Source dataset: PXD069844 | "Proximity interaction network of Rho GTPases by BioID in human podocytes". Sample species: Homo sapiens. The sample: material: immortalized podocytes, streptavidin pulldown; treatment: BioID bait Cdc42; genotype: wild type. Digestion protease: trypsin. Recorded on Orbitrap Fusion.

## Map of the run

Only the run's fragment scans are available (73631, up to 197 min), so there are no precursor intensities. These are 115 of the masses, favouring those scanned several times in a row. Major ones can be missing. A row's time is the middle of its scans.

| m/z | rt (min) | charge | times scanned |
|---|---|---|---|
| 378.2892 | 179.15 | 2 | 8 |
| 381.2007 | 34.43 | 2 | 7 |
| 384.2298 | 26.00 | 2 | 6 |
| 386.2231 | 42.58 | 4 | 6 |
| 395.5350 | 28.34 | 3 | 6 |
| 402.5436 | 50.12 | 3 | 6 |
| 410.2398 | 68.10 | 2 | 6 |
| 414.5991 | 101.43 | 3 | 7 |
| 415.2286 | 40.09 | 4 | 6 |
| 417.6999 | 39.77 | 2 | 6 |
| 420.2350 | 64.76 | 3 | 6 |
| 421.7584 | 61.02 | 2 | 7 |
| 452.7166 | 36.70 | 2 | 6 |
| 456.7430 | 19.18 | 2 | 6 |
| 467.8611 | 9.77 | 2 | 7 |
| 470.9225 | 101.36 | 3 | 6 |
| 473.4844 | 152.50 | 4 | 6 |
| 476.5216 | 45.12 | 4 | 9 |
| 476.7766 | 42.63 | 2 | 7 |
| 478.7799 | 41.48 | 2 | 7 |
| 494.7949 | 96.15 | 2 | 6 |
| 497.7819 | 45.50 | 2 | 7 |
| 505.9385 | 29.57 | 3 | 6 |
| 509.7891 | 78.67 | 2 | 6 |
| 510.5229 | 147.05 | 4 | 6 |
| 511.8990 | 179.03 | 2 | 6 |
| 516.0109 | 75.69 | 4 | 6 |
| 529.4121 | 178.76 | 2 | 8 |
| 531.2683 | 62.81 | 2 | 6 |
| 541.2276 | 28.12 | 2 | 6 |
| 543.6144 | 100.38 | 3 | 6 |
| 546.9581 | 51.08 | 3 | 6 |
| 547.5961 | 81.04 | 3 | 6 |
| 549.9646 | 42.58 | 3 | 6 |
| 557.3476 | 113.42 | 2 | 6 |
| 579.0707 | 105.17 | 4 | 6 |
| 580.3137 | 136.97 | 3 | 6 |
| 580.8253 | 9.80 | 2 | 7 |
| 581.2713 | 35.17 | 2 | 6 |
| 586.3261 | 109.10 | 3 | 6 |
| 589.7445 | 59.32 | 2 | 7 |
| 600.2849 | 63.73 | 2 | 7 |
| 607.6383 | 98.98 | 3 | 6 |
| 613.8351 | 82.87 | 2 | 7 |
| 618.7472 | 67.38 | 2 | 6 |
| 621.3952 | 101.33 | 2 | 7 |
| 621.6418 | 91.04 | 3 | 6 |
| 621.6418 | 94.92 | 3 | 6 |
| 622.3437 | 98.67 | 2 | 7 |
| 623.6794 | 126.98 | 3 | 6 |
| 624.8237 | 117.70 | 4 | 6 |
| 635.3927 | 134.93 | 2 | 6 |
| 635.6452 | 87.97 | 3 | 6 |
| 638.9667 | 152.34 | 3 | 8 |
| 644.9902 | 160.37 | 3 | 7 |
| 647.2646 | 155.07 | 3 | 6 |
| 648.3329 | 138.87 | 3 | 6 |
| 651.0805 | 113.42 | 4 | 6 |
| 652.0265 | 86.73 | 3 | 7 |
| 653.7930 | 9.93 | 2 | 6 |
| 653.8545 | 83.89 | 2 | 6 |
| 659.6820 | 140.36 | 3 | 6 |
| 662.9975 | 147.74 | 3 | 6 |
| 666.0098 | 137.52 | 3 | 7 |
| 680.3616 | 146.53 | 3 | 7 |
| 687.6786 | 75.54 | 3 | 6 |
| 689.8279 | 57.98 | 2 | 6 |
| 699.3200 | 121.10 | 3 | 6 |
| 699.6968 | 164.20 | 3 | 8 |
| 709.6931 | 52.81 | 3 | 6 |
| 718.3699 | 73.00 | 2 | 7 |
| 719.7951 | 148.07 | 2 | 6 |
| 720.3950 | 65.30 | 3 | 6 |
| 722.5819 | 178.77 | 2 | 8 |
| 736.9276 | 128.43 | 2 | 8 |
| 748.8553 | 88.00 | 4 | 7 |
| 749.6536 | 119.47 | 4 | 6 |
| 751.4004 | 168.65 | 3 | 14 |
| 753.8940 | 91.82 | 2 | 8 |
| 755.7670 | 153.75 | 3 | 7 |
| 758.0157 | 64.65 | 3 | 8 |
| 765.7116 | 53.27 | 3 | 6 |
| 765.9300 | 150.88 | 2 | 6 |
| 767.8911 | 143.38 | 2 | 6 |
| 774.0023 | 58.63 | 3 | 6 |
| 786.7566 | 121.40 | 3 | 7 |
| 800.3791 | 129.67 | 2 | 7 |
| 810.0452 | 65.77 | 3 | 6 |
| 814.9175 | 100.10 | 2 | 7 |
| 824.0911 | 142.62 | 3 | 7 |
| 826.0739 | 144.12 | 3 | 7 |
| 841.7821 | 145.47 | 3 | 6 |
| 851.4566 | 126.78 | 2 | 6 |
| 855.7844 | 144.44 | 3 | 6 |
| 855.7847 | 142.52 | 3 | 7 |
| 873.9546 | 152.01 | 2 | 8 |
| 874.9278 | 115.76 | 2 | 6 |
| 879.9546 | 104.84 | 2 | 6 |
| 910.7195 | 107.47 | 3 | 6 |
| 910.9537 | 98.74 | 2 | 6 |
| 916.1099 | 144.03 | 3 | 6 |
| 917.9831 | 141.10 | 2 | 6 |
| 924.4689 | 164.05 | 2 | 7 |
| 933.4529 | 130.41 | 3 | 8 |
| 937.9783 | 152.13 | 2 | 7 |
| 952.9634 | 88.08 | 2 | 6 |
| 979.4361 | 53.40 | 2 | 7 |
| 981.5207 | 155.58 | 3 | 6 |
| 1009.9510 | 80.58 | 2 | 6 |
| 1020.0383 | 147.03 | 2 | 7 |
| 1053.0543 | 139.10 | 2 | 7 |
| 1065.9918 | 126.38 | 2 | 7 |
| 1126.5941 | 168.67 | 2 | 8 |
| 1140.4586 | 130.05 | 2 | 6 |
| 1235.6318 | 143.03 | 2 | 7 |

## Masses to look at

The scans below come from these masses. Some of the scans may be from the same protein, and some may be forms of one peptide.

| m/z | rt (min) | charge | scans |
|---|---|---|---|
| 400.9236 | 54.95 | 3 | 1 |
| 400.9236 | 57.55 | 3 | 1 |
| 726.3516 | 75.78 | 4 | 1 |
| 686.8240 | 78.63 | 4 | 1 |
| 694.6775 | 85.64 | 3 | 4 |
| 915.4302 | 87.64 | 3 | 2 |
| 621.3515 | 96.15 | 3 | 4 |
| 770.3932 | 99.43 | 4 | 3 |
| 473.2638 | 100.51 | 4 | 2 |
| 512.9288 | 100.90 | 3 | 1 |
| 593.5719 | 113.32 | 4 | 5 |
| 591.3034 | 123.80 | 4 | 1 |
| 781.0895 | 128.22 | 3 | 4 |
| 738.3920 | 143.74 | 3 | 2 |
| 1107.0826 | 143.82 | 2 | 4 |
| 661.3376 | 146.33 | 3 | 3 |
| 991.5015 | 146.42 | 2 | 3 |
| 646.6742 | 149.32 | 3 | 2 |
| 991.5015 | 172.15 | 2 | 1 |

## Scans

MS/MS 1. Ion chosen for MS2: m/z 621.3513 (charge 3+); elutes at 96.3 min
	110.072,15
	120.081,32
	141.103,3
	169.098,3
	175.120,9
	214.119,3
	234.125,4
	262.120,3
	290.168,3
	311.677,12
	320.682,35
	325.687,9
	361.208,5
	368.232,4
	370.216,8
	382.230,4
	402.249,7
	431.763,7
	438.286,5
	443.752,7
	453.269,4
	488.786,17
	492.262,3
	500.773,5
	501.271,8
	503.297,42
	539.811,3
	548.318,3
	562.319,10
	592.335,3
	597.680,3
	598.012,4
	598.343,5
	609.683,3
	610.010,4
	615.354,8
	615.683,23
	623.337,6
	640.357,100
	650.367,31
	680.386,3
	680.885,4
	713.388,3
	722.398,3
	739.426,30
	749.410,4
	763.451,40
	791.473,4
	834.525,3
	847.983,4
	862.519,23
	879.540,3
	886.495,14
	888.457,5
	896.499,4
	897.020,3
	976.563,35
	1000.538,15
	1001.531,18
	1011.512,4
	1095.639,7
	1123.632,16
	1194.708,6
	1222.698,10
Assignment: APIRPDIVNFVHTNLR
Reliability: very strong
Source protein: Large ribosomal subunit protein uL4 (RPL4, P36578)
Peak assignments:
y1: 175.120
y3: 402.249
y4: 503.297
y5: 640.357
y5^2+: 320.682
y6: 739.426
y6^2+: 370.216
y7: 886.495
y7^2+: 443.752
y8: 1000.538
y8^2+: 500.773
y15^3+: 597.680
b2: 169.098
b4: 438.286
b6: 650.367
b6^2+: 325.687
b7: 763.451
b7^2+: 382.230
b8: 862.519
b8^2+: 431.763
b9: 976.563
b9^2+: 488.786
b10: 1123.632
b10^2+: 562.319
b11: 1222.698
b12^2+: 680.386
y5-H2O^2+: 311.677
y6-NH3: 722.398
y6-H2O^2+: 361.208
y8-NH3^2+: 492.262
a2: 141.103
a8: 834.525
a10: 1095.639
a11: 1194.708
precursor-H2O^3+: 615.354
precursor-NH3^3+: 615.683
int(VN): 214.119
int(NF-CO): 234.125
int(NF): 262.120
immonium H: 110.072
immonium F: 120.081
y15^3+ isotope: 598.012
y15^3+ 2nd isotope: 598.343
b12^2+ isotope: 680.885

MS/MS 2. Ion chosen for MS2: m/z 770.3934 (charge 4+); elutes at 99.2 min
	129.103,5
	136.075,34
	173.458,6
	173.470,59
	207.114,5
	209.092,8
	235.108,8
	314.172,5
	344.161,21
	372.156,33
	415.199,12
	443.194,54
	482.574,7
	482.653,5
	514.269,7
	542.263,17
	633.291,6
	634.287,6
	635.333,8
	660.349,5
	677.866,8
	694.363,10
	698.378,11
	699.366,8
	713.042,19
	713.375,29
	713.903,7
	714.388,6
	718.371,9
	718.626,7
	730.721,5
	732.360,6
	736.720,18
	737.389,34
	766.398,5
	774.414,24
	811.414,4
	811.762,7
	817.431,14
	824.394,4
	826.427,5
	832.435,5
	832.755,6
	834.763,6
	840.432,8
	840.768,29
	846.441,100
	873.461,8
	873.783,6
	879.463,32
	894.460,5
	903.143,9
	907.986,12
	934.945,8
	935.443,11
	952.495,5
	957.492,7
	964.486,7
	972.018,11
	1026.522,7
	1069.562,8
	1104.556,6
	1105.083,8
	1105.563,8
Assignment: [Gln->pyro-Glu]-QPYAVSELAGHQTSAESWGTGRAVARIPR
Reliability: strong
Source protein: Large ribosomal subunit protein uL4 (RPL4, P36578)
Peak assignments:
y13^2+: 713.903
y17^2+: 907.986
y18^2+: 972.018
y20^3+: 713.042
y21^3+: 736.720
y22^3+: 774.414
y23^3+: 817.431
y24^3+: 846.441
y25^3+: 879.463
y26^3+: 903.143
y27^3+: 957.492
y27^4+: 718.371
b2: 209.092
b3: 372.156
b4: 443.194
b5: 542.263
a3: 344.161
a4: 415.199
a5: 514.269
int(YA-CO): 207.114
int(YA): 235.108
int(ELA): 314.172
immonium Y: 136.075
y20^3+ isotope: 713.375
y27^4+ isotope: 718.626

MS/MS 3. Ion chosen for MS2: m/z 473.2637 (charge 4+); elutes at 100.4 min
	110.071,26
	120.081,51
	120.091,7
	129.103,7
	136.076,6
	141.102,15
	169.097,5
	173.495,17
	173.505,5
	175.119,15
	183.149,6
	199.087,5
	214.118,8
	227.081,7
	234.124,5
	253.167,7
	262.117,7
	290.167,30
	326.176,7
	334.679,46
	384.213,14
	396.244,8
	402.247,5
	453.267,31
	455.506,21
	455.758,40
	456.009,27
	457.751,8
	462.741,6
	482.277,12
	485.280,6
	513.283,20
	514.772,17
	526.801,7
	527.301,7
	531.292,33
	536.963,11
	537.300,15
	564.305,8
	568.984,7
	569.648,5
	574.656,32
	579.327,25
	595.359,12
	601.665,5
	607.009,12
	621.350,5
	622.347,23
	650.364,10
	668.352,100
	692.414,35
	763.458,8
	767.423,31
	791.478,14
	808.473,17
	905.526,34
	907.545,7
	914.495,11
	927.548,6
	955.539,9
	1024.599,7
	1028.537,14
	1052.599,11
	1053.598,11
Relative to scan 1, this peptide measures about 27.99 Da heavier. The peaks in common include scan 1's b2, b6, b7, y1 and y3. Moved by the same mass, divided by the ion's charge: scan 1's y4 to 531.292, y5 to 668.352, y5^2+ to 334.679, y6 to 767.423, y6^2+ to 384.213.
Assignment: APIRPDIVNFVHT[Formyl]NLR
Reliability: strong
Source protein: Large ribosomal subunit protein uL4 (RPL4, P36578)
Peak assignments:
y1: 175.119
y3: 402.247
y4: 531.292
y5: 668.352
y5^2+: 334.679
y6: 767.423
y6^2+: 384.213
y7: 914.495
y7^2+: 457.751
y8: 1028.537
y8^2+: 514.772
y9^2+: 564.305
y13^3+: 536.963
y14^3+: 574.656
y15^3+: 607.009
y15^4+: 455.506
b2: 169.097
b6: 650.364
b7: 763.458
y4-H2O: 513.283
a2: 141.102
int(VN): 214.118
int(IRPD): 482.277
int(PIRPD): 579.327
int(PIRPDI): 692.414
immonium H: 110.071
immonium F: 120.081
y15^4+ isotope: 455.758
y15^4+ 2nd isotope: 456.009
y13^3+ isotope: 537.300

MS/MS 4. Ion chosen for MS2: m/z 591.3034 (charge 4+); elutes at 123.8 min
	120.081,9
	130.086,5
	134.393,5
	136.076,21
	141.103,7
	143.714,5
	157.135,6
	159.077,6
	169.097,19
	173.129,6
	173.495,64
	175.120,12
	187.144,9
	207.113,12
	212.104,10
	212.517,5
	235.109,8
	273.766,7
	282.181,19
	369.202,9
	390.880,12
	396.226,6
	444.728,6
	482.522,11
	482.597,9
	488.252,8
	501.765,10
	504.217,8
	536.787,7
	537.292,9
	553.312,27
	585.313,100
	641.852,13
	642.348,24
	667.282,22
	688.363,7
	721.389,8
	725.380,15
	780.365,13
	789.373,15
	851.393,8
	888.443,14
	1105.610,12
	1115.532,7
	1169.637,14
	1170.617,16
Assignment: YAIC[Carboxymethyl]SALAASALPALVM[Oxidation]SK[Carboxymethyl]GHR
Reliability: moderate
Source protein: Large ribosomal subunit protein uL4 (RPL4, P36578), if the peptide is right
Peak assignments:
y1: 175.120
y3: 369.202
y6: 789.373
y7: 888.443
y7^2+: 444.728
y9^2+: 536.787
y10^2+: 585.313
y11^2+: 641.852
b2: 235.109
b6: 667.282
b7: 780.365
y4-H2O: 537.292
y10-CH4SO^2+: 553.312
a2: 207.113
int(PA-CO): 141.103
int(SA): 159.077
int(PA): 169.097
int(ALP): 282.181
immonium Y: 136.076

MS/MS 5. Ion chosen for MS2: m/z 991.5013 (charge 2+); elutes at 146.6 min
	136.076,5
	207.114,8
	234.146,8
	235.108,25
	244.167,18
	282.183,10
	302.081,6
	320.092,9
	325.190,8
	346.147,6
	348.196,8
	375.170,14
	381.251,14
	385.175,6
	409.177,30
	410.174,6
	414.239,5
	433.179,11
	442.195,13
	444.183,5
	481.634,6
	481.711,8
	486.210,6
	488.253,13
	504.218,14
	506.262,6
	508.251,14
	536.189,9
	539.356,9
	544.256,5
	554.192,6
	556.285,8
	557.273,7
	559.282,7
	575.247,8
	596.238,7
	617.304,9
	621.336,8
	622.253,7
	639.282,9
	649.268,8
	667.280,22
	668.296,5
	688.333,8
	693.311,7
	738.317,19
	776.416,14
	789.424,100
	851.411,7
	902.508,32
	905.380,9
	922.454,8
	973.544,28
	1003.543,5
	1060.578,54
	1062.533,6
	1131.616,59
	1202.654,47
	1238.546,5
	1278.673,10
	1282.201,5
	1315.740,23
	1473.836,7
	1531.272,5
Assignment: YAIC[Carboxymethyl]SALAASALPALVM[Oxidation]S[Formyl]K
Reliability: strong
Source protein: Large ribosomal subunit protein uL4 (RPL4, P36578)
Peak assignments:
y3: 409.177
y4: 508.251
y5: 621.336
y7: 789.424
y8: 902.508
y9: 973.544
y10: 1060.578
y11: 1131.616
y12: 1202.654
y13: 1315.740
b2: 235.108
b3: 348.196
b5: 596.238
b6: 667.280
b8: 851.411
b6-H2O: 649.268
a2: 207.114
a6: 639.282
int(ALP): 282.183
int(C[Carboxymethyl]SA-H2O): 302.081
int(C[Carboxymethyl]SA): 320.092
int(AIC[Carboxymethyl]): 346.147
int(PALV): 381.251
int(AIC[Carboxymethyl]S): 433.179
immonium Y: 136.076

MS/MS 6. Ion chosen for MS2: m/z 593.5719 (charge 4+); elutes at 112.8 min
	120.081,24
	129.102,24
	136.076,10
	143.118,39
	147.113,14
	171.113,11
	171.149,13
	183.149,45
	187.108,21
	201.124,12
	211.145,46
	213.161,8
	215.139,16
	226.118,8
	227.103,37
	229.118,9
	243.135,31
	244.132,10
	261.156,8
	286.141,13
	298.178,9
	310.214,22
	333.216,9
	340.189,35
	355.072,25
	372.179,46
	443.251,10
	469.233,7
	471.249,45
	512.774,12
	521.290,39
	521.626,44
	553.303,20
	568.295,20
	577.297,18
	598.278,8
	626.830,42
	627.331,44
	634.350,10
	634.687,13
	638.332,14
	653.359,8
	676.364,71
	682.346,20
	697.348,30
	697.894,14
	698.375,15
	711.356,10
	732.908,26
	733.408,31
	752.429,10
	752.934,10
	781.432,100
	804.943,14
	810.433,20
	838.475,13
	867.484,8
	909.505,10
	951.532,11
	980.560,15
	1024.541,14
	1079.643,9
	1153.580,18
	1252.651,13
Assignment: IEEVPELPLVVEDKVEGYK[Carboxymethyl]K
Reliability: moderate
Source protein: Large ribosomal subunit protein uL4 (RPL4, P36578), if the peptide is right
Peak assignments:
y1: 147.113
y2: 333.216
y4: 553.303
y5: 682.346
y7: 909.505
y8: 1024.541
y8^2+: 512.774
y9: 1153.580
y9^2+: 577.297
y10: 1252.651
y10^2+: 626.830
y11^2+: 676.364
y12^2+: 732.908
y13^2+: 781.432
y13^3+: 521.290
y16^3+: 634.350
b2: 243.135
b3: 372.179
b4: 471.249
b5: 568.295
b6: 697.348
b7: 810.433
y1-H2O: 129.102
a2: 215.139
a4: 443.251
int(LP-CO): 183.149
int(EV-CO): 201.124
int(LP): 211.145
int(LV): 213.161
int(PE): 227.103
int(EV): 229.118
int(DK): 244.132
int(VEG): 286.141
int(PLV): 310.214
int(PEL): 340.189
int(PLVVED): 653.359
immonium Y: 136.076
y13^3+ isotope: 521.626
y10^2+ isotope: 627.331
y16^3+ isotope: 634.687
y12^2+ isotope: 733.408

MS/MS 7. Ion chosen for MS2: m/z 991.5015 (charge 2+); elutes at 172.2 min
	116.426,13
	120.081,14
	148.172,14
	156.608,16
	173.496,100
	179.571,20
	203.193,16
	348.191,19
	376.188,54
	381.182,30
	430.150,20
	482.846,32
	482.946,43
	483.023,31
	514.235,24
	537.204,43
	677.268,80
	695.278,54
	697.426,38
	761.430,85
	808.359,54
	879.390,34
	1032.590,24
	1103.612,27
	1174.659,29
Assignment: [Formyl]-YAIC[Carboxymethyl]SALAASALPALVM[Oxidation]SK
Reliability: weak
Source protein: Large ribosomal subunit protein uL4 (RPL4, P36578), if the peptide is right
Peak assignments:
y3: 381.182
y7: 761.430
y10: 1032.590
y11: 1103.612
y12: 1174.659
b3: 376.188
b4: 537.204
b6: 695.278
b7: 808.359
b8: 879.390
y7-CH4SO: 697.426
b6-H2O: 677.268
a3: 348.191

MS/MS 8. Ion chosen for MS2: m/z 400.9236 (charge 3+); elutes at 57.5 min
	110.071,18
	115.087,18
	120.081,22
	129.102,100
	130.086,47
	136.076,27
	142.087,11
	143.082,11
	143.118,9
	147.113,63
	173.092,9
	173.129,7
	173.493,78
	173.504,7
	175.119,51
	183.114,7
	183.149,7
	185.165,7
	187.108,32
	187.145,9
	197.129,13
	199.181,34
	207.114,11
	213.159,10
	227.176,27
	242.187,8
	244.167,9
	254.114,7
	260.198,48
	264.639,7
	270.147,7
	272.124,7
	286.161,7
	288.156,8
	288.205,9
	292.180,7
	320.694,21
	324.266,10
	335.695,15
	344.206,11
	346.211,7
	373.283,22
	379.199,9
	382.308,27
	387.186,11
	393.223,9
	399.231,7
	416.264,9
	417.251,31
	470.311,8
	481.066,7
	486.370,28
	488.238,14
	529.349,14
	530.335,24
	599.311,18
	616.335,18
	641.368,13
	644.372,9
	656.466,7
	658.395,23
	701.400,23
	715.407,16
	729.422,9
Assignment: K[Carboxymethyl]TKEAVLLLK
Reliability: moderate
Source protein: Large ribosomal subunit protein uL4 (RPL4, P36578), if the peptide is right
Peak assignments:
y1: 147.113
y2: 260.198
y3: 373.283
y3^2+: 187.145
y4: 486.370
y6: 656.466
b2: 288.156
b5: 616.335
b6: 715.407
y1-H2O: 129.102
y1-NH3: 130.086
y2-H2O: 242.187
b2-H2O: 270.147
b4-NH3^2+: 264.639
b5-NH3: 599.311

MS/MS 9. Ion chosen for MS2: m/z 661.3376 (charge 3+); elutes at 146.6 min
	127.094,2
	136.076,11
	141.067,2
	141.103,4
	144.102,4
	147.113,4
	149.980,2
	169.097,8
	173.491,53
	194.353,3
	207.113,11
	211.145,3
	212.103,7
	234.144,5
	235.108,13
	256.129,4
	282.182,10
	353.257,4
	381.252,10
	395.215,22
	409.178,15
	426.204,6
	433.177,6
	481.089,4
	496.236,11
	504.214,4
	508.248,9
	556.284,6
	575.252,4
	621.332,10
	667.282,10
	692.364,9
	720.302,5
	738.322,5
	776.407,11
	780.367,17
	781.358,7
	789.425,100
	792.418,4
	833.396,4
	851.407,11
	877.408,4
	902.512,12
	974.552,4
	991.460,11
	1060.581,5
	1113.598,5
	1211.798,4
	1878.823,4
The same neutral mass as scan 5, in a different charge state and at about the same time. The peaks in common include scan 5's b6, b8, y3, y4, y5, y7, y8 and y10.
Assignment: YAIC[Carboxymethyl]SALAASALPALVM[Oxidation]S[Formyl]K
Reliability: strong
Source protein: Large ribosomal subunit protein uL4 (RPL4, P36578)
Peak assignments:
y1: 147.113
y3: 409.178
y4: 508.248
y5: 621.332
y6: 692.364
y7: 789.425
y7^2+: 395.215
y8: 902.512
y10: 1060.581
b2: 235.108
b6: 667.282
b7: 780.367
b8: 851.407
y11-H2O: 1113.598
b8-H2O: 833.396
b10-H2O: 991.460
a2: 207.113
int(PA-CO): 141.103
int(PA): 169.097
int(LP): 211.145
int(ALP): 282.182
int(PALV): 381.252
int(AIC[Carboxymethyl]S): 433.177
immonium Y: 136.076

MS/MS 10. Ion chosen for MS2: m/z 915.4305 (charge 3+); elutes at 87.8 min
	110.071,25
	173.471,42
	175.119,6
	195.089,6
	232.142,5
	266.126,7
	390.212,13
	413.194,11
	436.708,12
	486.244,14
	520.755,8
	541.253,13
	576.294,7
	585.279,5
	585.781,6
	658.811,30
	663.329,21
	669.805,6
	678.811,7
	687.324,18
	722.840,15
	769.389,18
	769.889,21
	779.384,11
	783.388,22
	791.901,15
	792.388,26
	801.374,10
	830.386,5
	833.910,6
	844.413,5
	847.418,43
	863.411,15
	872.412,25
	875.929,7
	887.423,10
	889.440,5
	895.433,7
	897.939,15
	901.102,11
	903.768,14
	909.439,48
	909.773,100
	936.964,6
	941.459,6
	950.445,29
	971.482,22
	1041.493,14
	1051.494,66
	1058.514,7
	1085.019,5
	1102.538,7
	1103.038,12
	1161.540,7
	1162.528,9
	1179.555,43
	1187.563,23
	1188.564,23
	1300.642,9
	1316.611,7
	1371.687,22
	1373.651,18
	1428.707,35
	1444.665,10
Assignment: [Formyl]-NNRQPYAVSELAGHQTSAESWGTGR
Reliability: strong
Source protein: Large ribosomal subunit protein uL4 (RPL4, P36578)
Peak assignments:
y1: 175.119
y2: 232.142
y4: 390.212
y5: 576.294
y6: 663.329
y8: 863.411
y9: 950.445
y10: 1051.494
y11: 1179.555
y12: 1316.611
y12^2+: 658.811
y13: 1373.651
y13^2+: 687.324
y14: 1444.665
y14^2+: 722.840
y15^2+: 779.384
y17^2+: 887.423
y18^2+: 936.964
y21^2+: 1102.538
b3: 413.194
b4: 541.253
b6: 801.374
b7: 872.412
b7^2+: 436.708
b8: 971.482
b8^2+: 486.244
b9: 1058.514
b10: 1187.563
b11: 1300.642
b12: 1371.687
b13: 1428.707
b14^2+: 783.388
b15^2+: 847.418
b16^2+: 897.939
b17^2+: 941.459
b19^2+: 1041.493
b20^2+: 1085.019
y11-H2O: 1161.540
y11-NH3: 1162.528
y13-NH3^2+: 678.811
b9-H2O^2+: 520.755
b10-H2O^2+: 585.279
a7: 844.413
precursor-H2O^3+: 909.439
precursor-NH3^3+: 909.773
int(GH): 195.089
int(HQ): 266.126
immonium H: 110.071
b10-H2O^2+ isotope: 585.781
y21^2+ isotope: 1103.038
b10 isotope: 1188.564

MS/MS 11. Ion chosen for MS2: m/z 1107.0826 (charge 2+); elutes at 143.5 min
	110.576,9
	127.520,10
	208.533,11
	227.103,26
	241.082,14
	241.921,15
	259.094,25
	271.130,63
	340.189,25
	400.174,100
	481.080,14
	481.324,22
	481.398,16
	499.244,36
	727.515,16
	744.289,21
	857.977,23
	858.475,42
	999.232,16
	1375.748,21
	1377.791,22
Assignment: [Formyl]-IEEVPELPLVVEDKVEGYK
Reliability: weak
Source protein: Large ribosomal subunit protein uL4 (RPL4, P36578), if the peptide is right
Peak assignments:
y15^2+: 857.977
b2: 271.130
b3: 400.174
b4: 499.244
b12: 1375.748
int(PE): 227.103
int(EE-H2O): 241.082
int(EE): 259.094
int(PEL): 340.189
y15^2+ isotope: 858.475

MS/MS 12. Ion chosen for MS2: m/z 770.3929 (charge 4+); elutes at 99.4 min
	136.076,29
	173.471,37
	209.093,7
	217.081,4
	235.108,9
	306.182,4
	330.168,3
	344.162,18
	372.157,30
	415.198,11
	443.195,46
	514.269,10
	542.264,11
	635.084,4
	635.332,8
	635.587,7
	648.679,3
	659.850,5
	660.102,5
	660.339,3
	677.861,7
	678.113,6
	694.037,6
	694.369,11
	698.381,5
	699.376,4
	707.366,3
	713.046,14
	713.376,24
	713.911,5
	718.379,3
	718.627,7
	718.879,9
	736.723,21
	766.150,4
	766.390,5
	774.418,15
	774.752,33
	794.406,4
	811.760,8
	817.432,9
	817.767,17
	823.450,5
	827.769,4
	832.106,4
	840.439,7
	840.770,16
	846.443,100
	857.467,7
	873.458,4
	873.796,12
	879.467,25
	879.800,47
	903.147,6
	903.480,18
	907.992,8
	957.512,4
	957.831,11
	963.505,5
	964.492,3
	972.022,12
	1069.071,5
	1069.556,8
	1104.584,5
The same precursor as scan 2 and at about the same time. Shared peaks include that scan's y20^3+, y21^3+, y22^3+, y23^3+, y24^3+, y25^3+, y26^3+ and y27^4+.
Assignment: [Gln->pyro-Glu]-QPYAVSELAGHQTSAESWGTGRAVARIPR
Reliability: strong
Source protein: Large ribosomal subunit protein uL4 (RPL4, P36578)
Peak assignments:
y13^2+: 713.911
y16^2+: 857.467
y17^2+: 907.992
y18^2+: 972.022
y19^3+: 694.037
y20^2+: 1069.071
y20^3+: 713.046
y21^2+: 1104.584
y21^3+: 736.723
y22^3+: 774.418
y23^3+: 817.432
y24^3+: 846.443
y25^3+: 879.467
y26^3+: 903.147
y27^4+: 718.379
b2: 209.093
b3: 372.157
b4: 443.195
b5: 542.264
y18-NH3^2+: 963.505
a3: 344.162
a4: 415.198
a5: 514.269
precursor-NH3^4+: 766.150
int(YA): 235.108
int(SEL): 330.168
immonium Y: 136.076
y19^3+ isotope: 694.369
y20^3+ isotope: 713.376
y27^4+ isotope: 718.627
y27^4+ 2nd isotope: 718.879
y22^3+ isotope: 774.752
y23^3+ isotope: 817.767
y25^3+ isotope: 879.800

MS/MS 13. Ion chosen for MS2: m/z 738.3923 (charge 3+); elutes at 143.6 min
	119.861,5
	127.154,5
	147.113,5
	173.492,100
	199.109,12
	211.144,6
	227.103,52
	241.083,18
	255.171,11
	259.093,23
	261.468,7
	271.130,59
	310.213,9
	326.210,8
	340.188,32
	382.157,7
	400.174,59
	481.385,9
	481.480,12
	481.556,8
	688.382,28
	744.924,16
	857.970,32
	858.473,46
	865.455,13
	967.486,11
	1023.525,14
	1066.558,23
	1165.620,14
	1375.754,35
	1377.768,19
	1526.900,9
Assignment: [Formyl]-IEEVPELPLVVEDKVEGYK
Reliability: strong
Source protein: Large ribosomal subunit protein uL4 (RPL4, P36578)
Peak assignments:
y1: 147.113
y8: 967.486
y9: 1066.558
y10: 1165.620
y12^2+: 688.382
y13^2+: 744.924
y15^2+: 857.970
b2: 271.130
b3: 400.174
b12: 1375.754
b3-H2O: 382.157
int(PE-CO): 199.109
int(LP): 211.144
int(PE): 227.103
int(EE-H2O): 241.083
int(EE): 259.093
int(PLV): 310.213
int(PEL): 340.188
y15^2+ isotope: 858.473

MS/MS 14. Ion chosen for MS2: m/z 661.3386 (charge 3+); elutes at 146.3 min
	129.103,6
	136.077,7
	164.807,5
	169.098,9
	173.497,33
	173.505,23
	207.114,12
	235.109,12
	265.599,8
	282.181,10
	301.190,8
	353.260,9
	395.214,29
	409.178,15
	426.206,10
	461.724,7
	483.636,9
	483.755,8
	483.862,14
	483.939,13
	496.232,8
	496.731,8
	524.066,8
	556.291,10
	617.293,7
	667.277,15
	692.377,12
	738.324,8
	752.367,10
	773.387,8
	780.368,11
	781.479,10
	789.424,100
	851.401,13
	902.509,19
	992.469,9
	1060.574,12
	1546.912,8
The same precursor as scan 9 and at about the same time. Shared peaks include that scan's b7, b8, y3, y6, y7, y7^2+, y8 and y10.
Assignment: YAIC[Carboxymethyl]SALAASALPALVM[Oxidation]S[Formyl]K
Reliability: strong
Source protein: Large ribosomal subunit protein uL4 (RPL4, P36578)
Peak assignments:
y3: 409.178
y6: 692.377
y7: 789.424
y7^2+: 395.214
y8: 902.509
y10: 1060.574
b2: 235.109
b6: 667.277
b7: 780.368
b8: 851.401
y1-H2O: 129.103
a2: 207.114
a7: 752.367
int(PA): 169.098
int(ALP): 282.181
immonium Y: 136.077

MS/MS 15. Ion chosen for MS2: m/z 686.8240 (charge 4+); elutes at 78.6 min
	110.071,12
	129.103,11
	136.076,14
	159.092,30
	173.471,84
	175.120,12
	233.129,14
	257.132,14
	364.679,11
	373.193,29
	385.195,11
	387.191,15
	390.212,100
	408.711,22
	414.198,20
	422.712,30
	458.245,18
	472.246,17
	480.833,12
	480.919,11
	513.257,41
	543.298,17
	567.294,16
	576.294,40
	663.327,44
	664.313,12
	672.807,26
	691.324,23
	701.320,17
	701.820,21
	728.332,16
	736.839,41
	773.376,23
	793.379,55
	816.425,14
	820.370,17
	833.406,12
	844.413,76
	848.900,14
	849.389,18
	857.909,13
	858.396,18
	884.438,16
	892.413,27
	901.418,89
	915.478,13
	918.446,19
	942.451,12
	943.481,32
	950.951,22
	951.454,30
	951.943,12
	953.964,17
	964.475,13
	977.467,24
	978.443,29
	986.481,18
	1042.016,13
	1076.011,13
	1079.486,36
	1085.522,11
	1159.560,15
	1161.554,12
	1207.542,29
Assignment: none found

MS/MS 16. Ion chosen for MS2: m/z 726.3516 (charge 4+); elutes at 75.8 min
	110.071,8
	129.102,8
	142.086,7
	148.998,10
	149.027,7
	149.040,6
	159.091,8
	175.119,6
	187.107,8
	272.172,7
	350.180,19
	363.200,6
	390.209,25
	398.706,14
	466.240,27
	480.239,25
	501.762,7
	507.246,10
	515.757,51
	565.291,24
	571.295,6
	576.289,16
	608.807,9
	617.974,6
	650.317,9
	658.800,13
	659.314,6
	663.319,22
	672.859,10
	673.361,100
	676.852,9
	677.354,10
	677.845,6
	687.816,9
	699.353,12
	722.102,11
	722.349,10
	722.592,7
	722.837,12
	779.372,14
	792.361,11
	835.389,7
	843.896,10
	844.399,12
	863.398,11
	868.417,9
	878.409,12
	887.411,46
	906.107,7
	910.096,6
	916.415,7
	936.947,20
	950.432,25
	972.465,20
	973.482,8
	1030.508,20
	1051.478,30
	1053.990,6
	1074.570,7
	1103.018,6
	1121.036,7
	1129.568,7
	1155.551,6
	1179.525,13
Relative to scan 10, the neutral mass is about 158.11 Da heavier. Shared peaks include scan 10's y8, y9, y10, y12^2+, y14^2+, y15^2+, y17^2+ and y18^2+. Shifted by that mass, divided by the ion's charge: scan 10's b3 to 571.295 (b4 here), b4 to 699.353 (b5 here), b7 to 1030.508 (b8 here), b7^2+ to 515.757 (b8^2+ here), b8 to 1129.568 (b9 here).
Assignment: K[Carboxymethyl]NNRQPYAVSELAGHQTSAESWGTGR
Reliability: moderate
Source protein: Large ribosomal subunit protein uL4 (RPL4, P36578), if the peptide is right
Peak assignments:
y1: 175.119
y4: 390.209
y5: 576.289
y6: 663.319
y7: 792.361
y8: 863.398
y9: 950.432
y10: 1051.478
y12^2+: 658.800
y14^2+: 722.837
y15^2+: 779.372
y16^2+: 843.896
y17^2+: 887.411
y18^2+: 936.947
y19^2+: 972.465
y20^2+: 1053.990
y25^3+: 906.107
b4: 571.295
b5: 699.353
b5^2+: 350.180
b6^2+: 398.706
b7^2+: 480.239
b8: 1030.508
b8^2+: 515.757
b9: 1129.568
b9^2+: 565.291
b10^2+: 608.807
b16^3+: 617.974
b25^3+: 910.096
y16-NH3^2+: 835.389
y17-H2O^2+: 878.409
b8-NH3^2+: 507.246
int(VS): 187.107
immonium H: 110.071
immonium W: 159.091
y16^2+ isotope: 844.399

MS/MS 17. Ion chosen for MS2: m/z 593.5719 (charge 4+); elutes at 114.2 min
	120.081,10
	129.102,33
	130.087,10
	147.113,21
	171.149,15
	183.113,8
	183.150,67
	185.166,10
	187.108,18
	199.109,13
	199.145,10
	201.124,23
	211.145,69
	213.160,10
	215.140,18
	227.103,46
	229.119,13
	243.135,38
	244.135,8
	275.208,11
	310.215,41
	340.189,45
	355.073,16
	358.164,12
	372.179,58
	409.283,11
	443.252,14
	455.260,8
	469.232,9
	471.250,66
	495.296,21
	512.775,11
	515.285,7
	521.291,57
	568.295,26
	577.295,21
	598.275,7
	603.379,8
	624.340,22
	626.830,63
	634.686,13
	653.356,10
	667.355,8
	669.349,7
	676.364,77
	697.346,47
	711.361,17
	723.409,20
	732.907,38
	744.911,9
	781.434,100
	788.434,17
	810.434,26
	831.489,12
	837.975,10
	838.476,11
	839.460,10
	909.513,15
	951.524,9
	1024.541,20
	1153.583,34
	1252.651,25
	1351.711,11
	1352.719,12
Assignment: IEEVPELPLVVEDK[Carboxymethyl]VEGYKK
Reliability: moderate
Source protein: Large ribosomal subunit protein uL4 (RPL4, P36578), if the peptide is right
Peak assignments:
y1: 147.113
y2: 275.208
y4: 495.296
y5: 624.340
y6: 723.409
y7: 909.513
y7^2+: 455.260
y8: 1024.541
y8^2+: 512.775
y9: 1153.583
y9^2+: 577.295
y10: 1252.651
y10^2+: 626.830
y11: 1351.711
y11^2+: 676.364
y12^2+: 732.907
y13^2+: 781.434
y13^3+: 521.291
y14^2+: 837.975
b2: 243.135
b3: 372.179
b4: 471.250
b6: 697.346
b7: 810.434
y1-H2O: 129.102
y1-NH3: 130.087
y11-H2O^2+: 667.355
a2: 215.140
a4: 443.252
a6: 669.349
int(VV-CO): 171.149
int(LP-CO): 183.150
int(LV-CO): 185.166
int(PE-CO): 199.109
int(VV): 199.145
int(EV-CO): 201.124
int(LP): 211.145
int(LV): 213.160
int(PE): 227.103
int(EV): 229.119
int(PLV): 310.215
int(PEL): 340.189
int(EEV): 358.164
int(PLVV): 409.283
int(PLVVED): 653.356
y14^2+ isotope: 838.476
y11 isotope: 1352.719

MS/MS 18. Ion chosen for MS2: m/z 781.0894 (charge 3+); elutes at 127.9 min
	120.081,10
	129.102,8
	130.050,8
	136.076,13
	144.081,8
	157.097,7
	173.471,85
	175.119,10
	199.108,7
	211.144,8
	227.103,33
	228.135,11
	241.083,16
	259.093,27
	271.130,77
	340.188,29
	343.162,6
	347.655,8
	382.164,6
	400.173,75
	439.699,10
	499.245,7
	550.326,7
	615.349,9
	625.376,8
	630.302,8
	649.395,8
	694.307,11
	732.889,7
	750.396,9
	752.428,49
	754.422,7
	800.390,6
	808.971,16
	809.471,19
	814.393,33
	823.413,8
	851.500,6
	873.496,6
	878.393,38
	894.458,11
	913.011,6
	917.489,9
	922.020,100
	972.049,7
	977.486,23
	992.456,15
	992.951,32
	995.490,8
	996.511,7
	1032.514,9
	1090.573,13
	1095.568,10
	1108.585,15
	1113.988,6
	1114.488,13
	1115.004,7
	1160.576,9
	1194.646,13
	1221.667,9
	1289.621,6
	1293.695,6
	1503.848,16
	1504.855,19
Relative to scan 13, this peptide measures about 128.09 Da heavier. Recurring here: that scan's b2 and b3. Shifted by that mass, divided by the ion's charge: that scan's y8 to 1095.568 (y9 here), y9 to 1194.646 (y10 here), y10 to 1293.695 (y11 here), y12^2+ to 752.428 (y13^2+ here), y13^2+ to 808.971 (y14^2+ here).
Assignment: [Formyl]-IEEVPELPLVVEDKVEGYKK
Reliability: moderate
Source protein: Large ribosomal subunit protein uL4 (RPL4, P36578), if the peptide is right
Peak assignments:
y7: 851.500
y9: 1095.568
y10: 1194.646
y11: 1293.695
y13: 1503.848
y13^2+: 752.428
y14^2+: 808.971
y15^2+: 873.496
y16^2+: 922.020
b2: 271.130
b3: 400.173
b4: 499.245
y1-H2O: 129.102
y16-H2O^2+: 913.011
b3-H2O: 382.164
int(PEL): 340.188
int(PELPL): 550.326
int(PELPLV): 649.395
immonium Y: 136.076
y14^2+ isotope: 809.471
y13 isotope: 1504.855

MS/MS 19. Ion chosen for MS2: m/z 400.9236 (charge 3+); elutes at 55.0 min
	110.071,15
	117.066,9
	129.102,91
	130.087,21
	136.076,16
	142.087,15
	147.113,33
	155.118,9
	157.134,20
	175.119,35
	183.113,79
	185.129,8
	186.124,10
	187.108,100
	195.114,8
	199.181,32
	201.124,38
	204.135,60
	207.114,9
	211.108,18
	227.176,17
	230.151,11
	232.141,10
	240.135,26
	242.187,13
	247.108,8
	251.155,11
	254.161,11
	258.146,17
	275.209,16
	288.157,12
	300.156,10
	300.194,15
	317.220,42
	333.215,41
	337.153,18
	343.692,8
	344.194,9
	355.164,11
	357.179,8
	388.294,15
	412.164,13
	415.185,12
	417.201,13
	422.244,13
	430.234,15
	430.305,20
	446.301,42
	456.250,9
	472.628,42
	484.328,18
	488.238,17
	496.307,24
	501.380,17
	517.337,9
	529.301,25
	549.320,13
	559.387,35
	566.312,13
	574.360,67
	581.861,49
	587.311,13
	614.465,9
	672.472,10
Assignment: TKEAVLLLK[Carboxymethyl]K
Reliability: weak
Alternative assignments: TK[Carboxymethyl]EAVLLLKK [very weak]
The fragments leave the site open.
Source protein: Large ribosomal subunit protein uL4 (RPL4, P36578), if the peptide is right
Peak assignments under the best match:
y1: 147.113
y2: 333.215
y3: 446.301
y4: 559.387
y5: 672.472
b2: 230.151
b4: 430.234
b5: 529.301
y1-H2O: 129.102
y1-NH3: 130.087

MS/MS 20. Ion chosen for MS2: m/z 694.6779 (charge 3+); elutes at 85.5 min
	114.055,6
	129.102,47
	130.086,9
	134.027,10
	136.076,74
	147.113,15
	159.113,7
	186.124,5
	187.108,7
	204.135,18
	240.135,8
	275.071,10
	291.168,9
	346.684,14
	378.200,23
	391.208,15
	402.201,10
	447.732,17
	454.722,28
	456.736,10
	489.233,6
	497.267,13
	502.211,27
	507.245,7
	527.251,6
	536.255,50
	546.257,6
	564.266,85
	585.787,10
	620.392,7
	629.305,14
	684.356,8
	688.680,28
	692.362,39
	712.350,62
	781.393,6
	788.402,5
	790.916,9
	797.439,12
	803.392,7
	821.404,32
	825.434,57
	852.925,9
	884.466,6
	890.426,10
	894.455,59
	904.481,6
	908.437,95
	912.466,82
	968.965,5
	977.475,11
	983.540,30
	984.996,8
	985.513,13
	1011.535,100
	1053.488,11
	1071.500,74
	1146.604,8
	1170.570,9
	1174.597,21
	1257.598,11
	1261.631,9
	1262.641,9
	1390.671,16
Assignment: [Acetyl]-AC[Carboxymethyl]ARPLISVYSEKGESSGK
Reliability: very strong
Source protein: Large ribosomal subunit protein uL4 (RPL4, P36578)
Peak assignments:
y1: 147.113
y2: 204.135
y3: 291.168
y4: 378.200
y5: 507.245
y6: 564.266
y7: 692.362
y7^2+: 346.684
y8: 821.404
y9: 908.437
y9^2+: 454.722
y10: 1071.500
y10^2+: 536.255
y11: 1170.570
y11^2+: 585.787
y12: 1257.598
y12^2+: 629.305
y15^2+: 790.916
y17^2+: 904.481
y18^2+: 984.996
b1: 114.055
b2: 275.071
b4: 502.211
b6: 712.350
b7: 825.434
b8: 912.466
b8^2+: 456.736
b9: 1011.535
b10: 1174.597
b11: 1261.631
b12: 1390.671
b14^2+: 788.402
b15^2+: 852.925
y1-H2O: 129.102
y1-NH3: 130.086
y2-H2O: 186.124
y2-NH3: 187.108
y5-H2O: 489.233
y6-H2O: 546.257
y8-H2O: 803.392
y8-H2O^2+: 402.201
y9-H2O: 890.426
y10-H2O: 1053.488
y10-H2O^2+: 527.251
b8-H2O: 894.455
b8-H2O^2+: 447.732
b9-H2O^2+: 497.267
a6: 684.356
a7: 797.439
a8: 884.466
a9: 983.540
a10: 1146.604
precursor-H2O^3+: 688.680
immonium Y: 136.076
b11 isotope: 1262.641

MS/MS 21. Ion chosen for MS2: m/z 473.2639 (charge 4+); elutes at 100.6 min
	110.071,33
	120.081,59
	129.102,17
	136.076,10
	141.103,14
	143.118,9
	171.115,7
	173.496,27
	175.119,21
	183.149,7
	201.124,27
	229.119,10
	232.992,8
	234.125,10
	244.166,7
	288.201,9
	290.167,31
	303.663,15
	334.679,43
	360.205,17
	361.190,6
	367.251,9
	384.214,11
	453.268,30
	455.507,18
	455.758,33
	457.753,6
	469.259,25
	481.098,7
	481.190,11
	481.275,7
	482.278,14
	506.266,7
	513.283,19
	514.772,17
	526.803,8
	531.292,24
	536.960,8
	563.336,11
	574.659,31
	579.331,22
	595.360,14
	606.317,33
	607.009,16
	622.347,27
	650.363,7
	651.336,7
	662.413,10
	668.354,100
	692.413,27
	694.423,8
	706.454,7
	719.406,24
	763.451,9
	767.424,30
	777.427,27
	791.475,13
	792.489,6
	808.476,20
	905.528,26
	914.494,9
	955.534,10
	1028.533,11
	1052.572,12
Same precursor as scan 3 and at about the same time. Recurring here: that scan's y7, y7^2+, y8, y8^2+, y13^3+, y14^3+, y15^3+ and y15^4+.
Assignment: APIRPDIVNFVHT[Formyl]NLR
Reliability: strong
Source protein: Large ribosomal subunit protein uL4 (RPL4, P36578)
Peak assignments:
y1: 175.119
y2: 288.201
y4: 531.292
y5: 668.354
y5^2+: 334.679
y6: 767.424
y6^2+: 384.214
y7: 914.494
y7^2+: 457.753
y8: 1028.533
y8^2+: 514.772
y13^3+: 536.960
y14^3+: 574.659
y15^3+: 607.009
y15^4+: 455.507
b6: 650.363
b7: 763.451
y4-H2O: 513.283
y5-NH3: 651.336
y8-NH3^2+: 506.266
a2: 141.103
int(DI-CO): 201.124
int(DI): 229.119
int(VNF): 361.190
int(PIR): 367.251
int(IRPD): 482.278
int(PIRPD): 579.331
int(PIRPDI): 692.413
immonium H: 110.071
immonium F: 120.081
y15^4+ isotope: 455.758

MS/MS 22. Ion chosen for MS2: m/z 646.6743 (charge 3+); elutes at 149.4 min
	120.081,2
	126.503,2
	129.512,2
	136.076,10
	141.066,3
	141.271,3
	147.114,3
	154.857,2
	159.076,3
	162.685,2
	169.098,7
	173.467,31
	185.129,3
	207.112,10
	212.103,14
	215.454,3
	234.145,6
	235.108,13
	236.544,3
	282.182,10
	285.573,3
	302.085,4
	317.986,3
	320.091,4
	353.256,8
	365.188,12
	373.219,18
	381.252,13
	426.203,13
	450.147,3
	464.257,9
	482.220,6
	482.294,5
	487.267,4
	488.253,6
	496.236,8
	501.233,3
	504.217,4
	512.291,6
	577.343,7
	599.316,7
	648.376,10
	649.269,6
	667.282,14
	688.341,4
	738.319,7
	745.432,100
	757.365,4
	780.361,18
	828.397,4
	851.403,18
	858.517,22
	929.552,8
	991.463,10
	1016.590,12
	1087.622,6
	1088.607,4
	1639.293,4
Relative to scan 5, this peptide measures about 43.99 Da lighter. The peaks in common include that scan's b2, b6 and b8. Shifted by that mass: scan 5's y3 to 365.188, y4 to 464.257, y5 to 577.343, y7 to 745.432, y8 to 858.517.
Assignment: YAIC[Carboxymethyl]SALAASALPALVMSK
Reliability: very strong
Source protein: Large ribosomal subunit protein uL4 (RPL4, P36578)
Peak assignments:
y1: 147.114
y2: 234.145
y3: 365.188
y4: 464.257
y5: 577.343
y6: 648.376
y7: 745.432
y7^2+: 373.219
y8: 858.517
y9: 929.552
y10: 1016.590
y11: 1087.622
b2: 235.108
b6: 667.282
b7: 780.361
b8: 851.403
b6-H2O: 649.269
b10-H2O: 991.463
a2: 207.112
int(SA-H2O): 141.066
int(SA): 159.076
int(PA): 169.098
int(AI): 185.129
int(ALP): 282.182
int(C[Carboxymethyl]SA-H2O): 302.085
int(C[Carboxymethyl]SA): 320.091
int(PALV): 381.252
int(PALVM): 512.291
immonium Y: 136.076

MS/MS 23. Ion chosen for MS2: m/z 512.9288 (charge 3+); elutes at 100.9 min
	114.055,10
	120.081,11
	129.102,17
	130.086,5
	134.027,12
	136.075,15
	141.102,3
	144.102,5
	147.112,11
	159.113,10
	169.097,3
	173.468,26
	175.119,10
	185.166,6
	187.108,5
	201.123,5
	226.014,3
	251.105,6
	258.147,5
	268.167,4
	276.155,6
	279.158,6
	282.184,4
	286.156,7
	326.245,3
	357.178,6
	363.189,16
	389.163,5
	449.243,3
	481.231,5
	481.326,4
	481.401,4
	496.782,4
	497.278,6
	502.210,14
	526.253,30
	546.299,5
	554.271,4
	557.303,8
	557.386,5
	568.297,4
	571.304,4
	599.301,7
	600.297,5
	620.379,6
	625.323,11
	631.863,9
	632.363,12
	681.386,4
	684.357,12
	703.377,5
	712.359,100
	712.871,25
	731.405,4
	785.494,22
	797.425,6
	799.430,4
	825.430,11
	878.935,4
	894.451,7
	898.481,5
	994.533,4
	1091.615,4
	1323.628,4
Relative to scan 20, this peptide measures about 545.25 Da lighter. The peaks in common include that scan's b1, b4, b7 and y1. Shifted by that mass: scan 20's y8 to 276.155 (y2 here), y9 to 363.189 (y3 here), y10 to 526.253 (y4 here), y11 to 625.323 (y5 here), y12 to 712.359 (y6 here).
Assignment: [Acetyl]-AC[Carboxymethyl]ARPLISVYSEK
Reliability: very strong
Source protein: Large ribosomal subunit protein uL4 (RPL4, P36578)
Peak assignments:
y1: 147.112
y2: 276.155
y3: 363.189
y4: 526.253
y5: 625.323
y6: 712.359
y11^2+: 631.863
b1: 114.055
b4: 502.210
b7: 825.430
y1-H2O: 129.102
y1-NH3: 130.086
y2-H2O: 258.147
b8-H2O: 894.451
int(SV-CO): 159.113
int(SV-H2O): 169.097
int(SV): 187.108
int(IS): 201.123
int(YS): 251.105
int(C[Carboxymethyl]AR): 389.163
immonium Y: 136.075
y11^2+ isotope: 632.363

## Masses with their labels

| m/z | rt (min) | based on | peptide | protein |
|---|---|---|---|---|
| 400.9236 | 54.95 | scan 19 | TKEAVLLLK[Carboxymethyl]K (only a guess) | RPL4, if the peptide is right |
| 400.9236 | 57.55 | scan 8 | K[Carboxymethyl]TKEAVLLLK (uncertain) | RPL4, if the peptide is right |
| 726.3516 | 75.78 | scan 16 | K[Carboxymethyl]NNRQPYAVSELAGHQTSAESWGTGR (uncertain) | RPL4, if the peptide is right |
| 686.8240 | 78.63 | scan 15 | unlabelled | - |
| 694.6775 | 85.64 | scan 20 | [Acetyl]-AC[Carboxymethyl]ARPLISVYSEKGESSGK | RPL4 |
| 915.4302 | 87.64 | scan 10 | [Formyl]-NNRQPYAVSELAGHQTSAESWGTGR | RPL4 |
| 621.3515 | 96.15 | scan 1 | APIRPDIVNFVHTNLR | RPL4 |
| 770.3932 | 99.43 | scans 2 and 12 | [Gln->pyro-Glu]-QPYAVSELAGHQTSAESWGTGRAVARIPR | RPL4 |
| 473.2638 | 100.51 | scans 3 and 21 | APIRPDIVNFVHT[Formyl]NLR | RPL4 |
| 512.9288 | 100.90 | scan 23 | [Acetyl]-AC[Carboxymethyl]ARPLISVYSEK | RPL4 |
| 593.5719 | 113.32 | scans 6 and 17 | IEEVPELPLVVEDK[Carboxymethyl]VEGYKK (uncertain) | RPL4, if the peptide is right |
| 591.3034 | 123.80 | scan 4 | YAIC[Carboxymethyl]SALAASALPALVM[Oxidation]SK[Carboxymethyl]GHR (uncertain) | RPL4, if the peptide is right |
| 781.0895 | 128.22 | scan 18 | [Formyl]-IEEVPELPLVVEDKVEGYKK (uncertain) | RPL4, if the peptide is right |
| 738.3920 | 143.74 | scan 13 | [Formyl]-IEEVPELPLVVEDKVEGYK | RPL4 |
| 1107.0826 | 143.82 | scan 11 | [Formyl]-IEEVPELPLVVEDKVEGYK (only a guess) | RPL4, if the peptide is right |
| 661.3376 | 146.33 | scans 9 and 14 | YAIC[Carboxymethyl]SALAASALPALVM[Oxidation]S[Formyl]K | RPL4 |
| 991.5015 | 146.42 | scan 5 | YAIC[Carboxymethyl]SALAASALPALVM[Oxidation]S[Formyl]K | RPL4 |
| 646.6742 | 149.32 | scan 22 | YAIC[Carboxymethyl]SALAASALPALVMSK | RPL4 |
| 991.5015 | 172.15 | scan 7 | [Formyl]-YAIC[Carboxymethyl]SALAASALPALVM[Oxidation]SK (only a guess) | RPL4, if the peptide is right |

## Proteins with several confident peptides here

- Scans 1, 2, 3, 5, 9, 10, 12, 13, 14, 20, 21, 22 and 23: 7 peptides of Large ribosomal subunit protein uL4 (RPL4, P36578). These scans cover residues 2-20, 30-45, 47-78, 122-140 and 144-162 of its 427 residues. Scans 4, 6, 7, 8, 11, 16, 17, 18 and 19 may belong here too.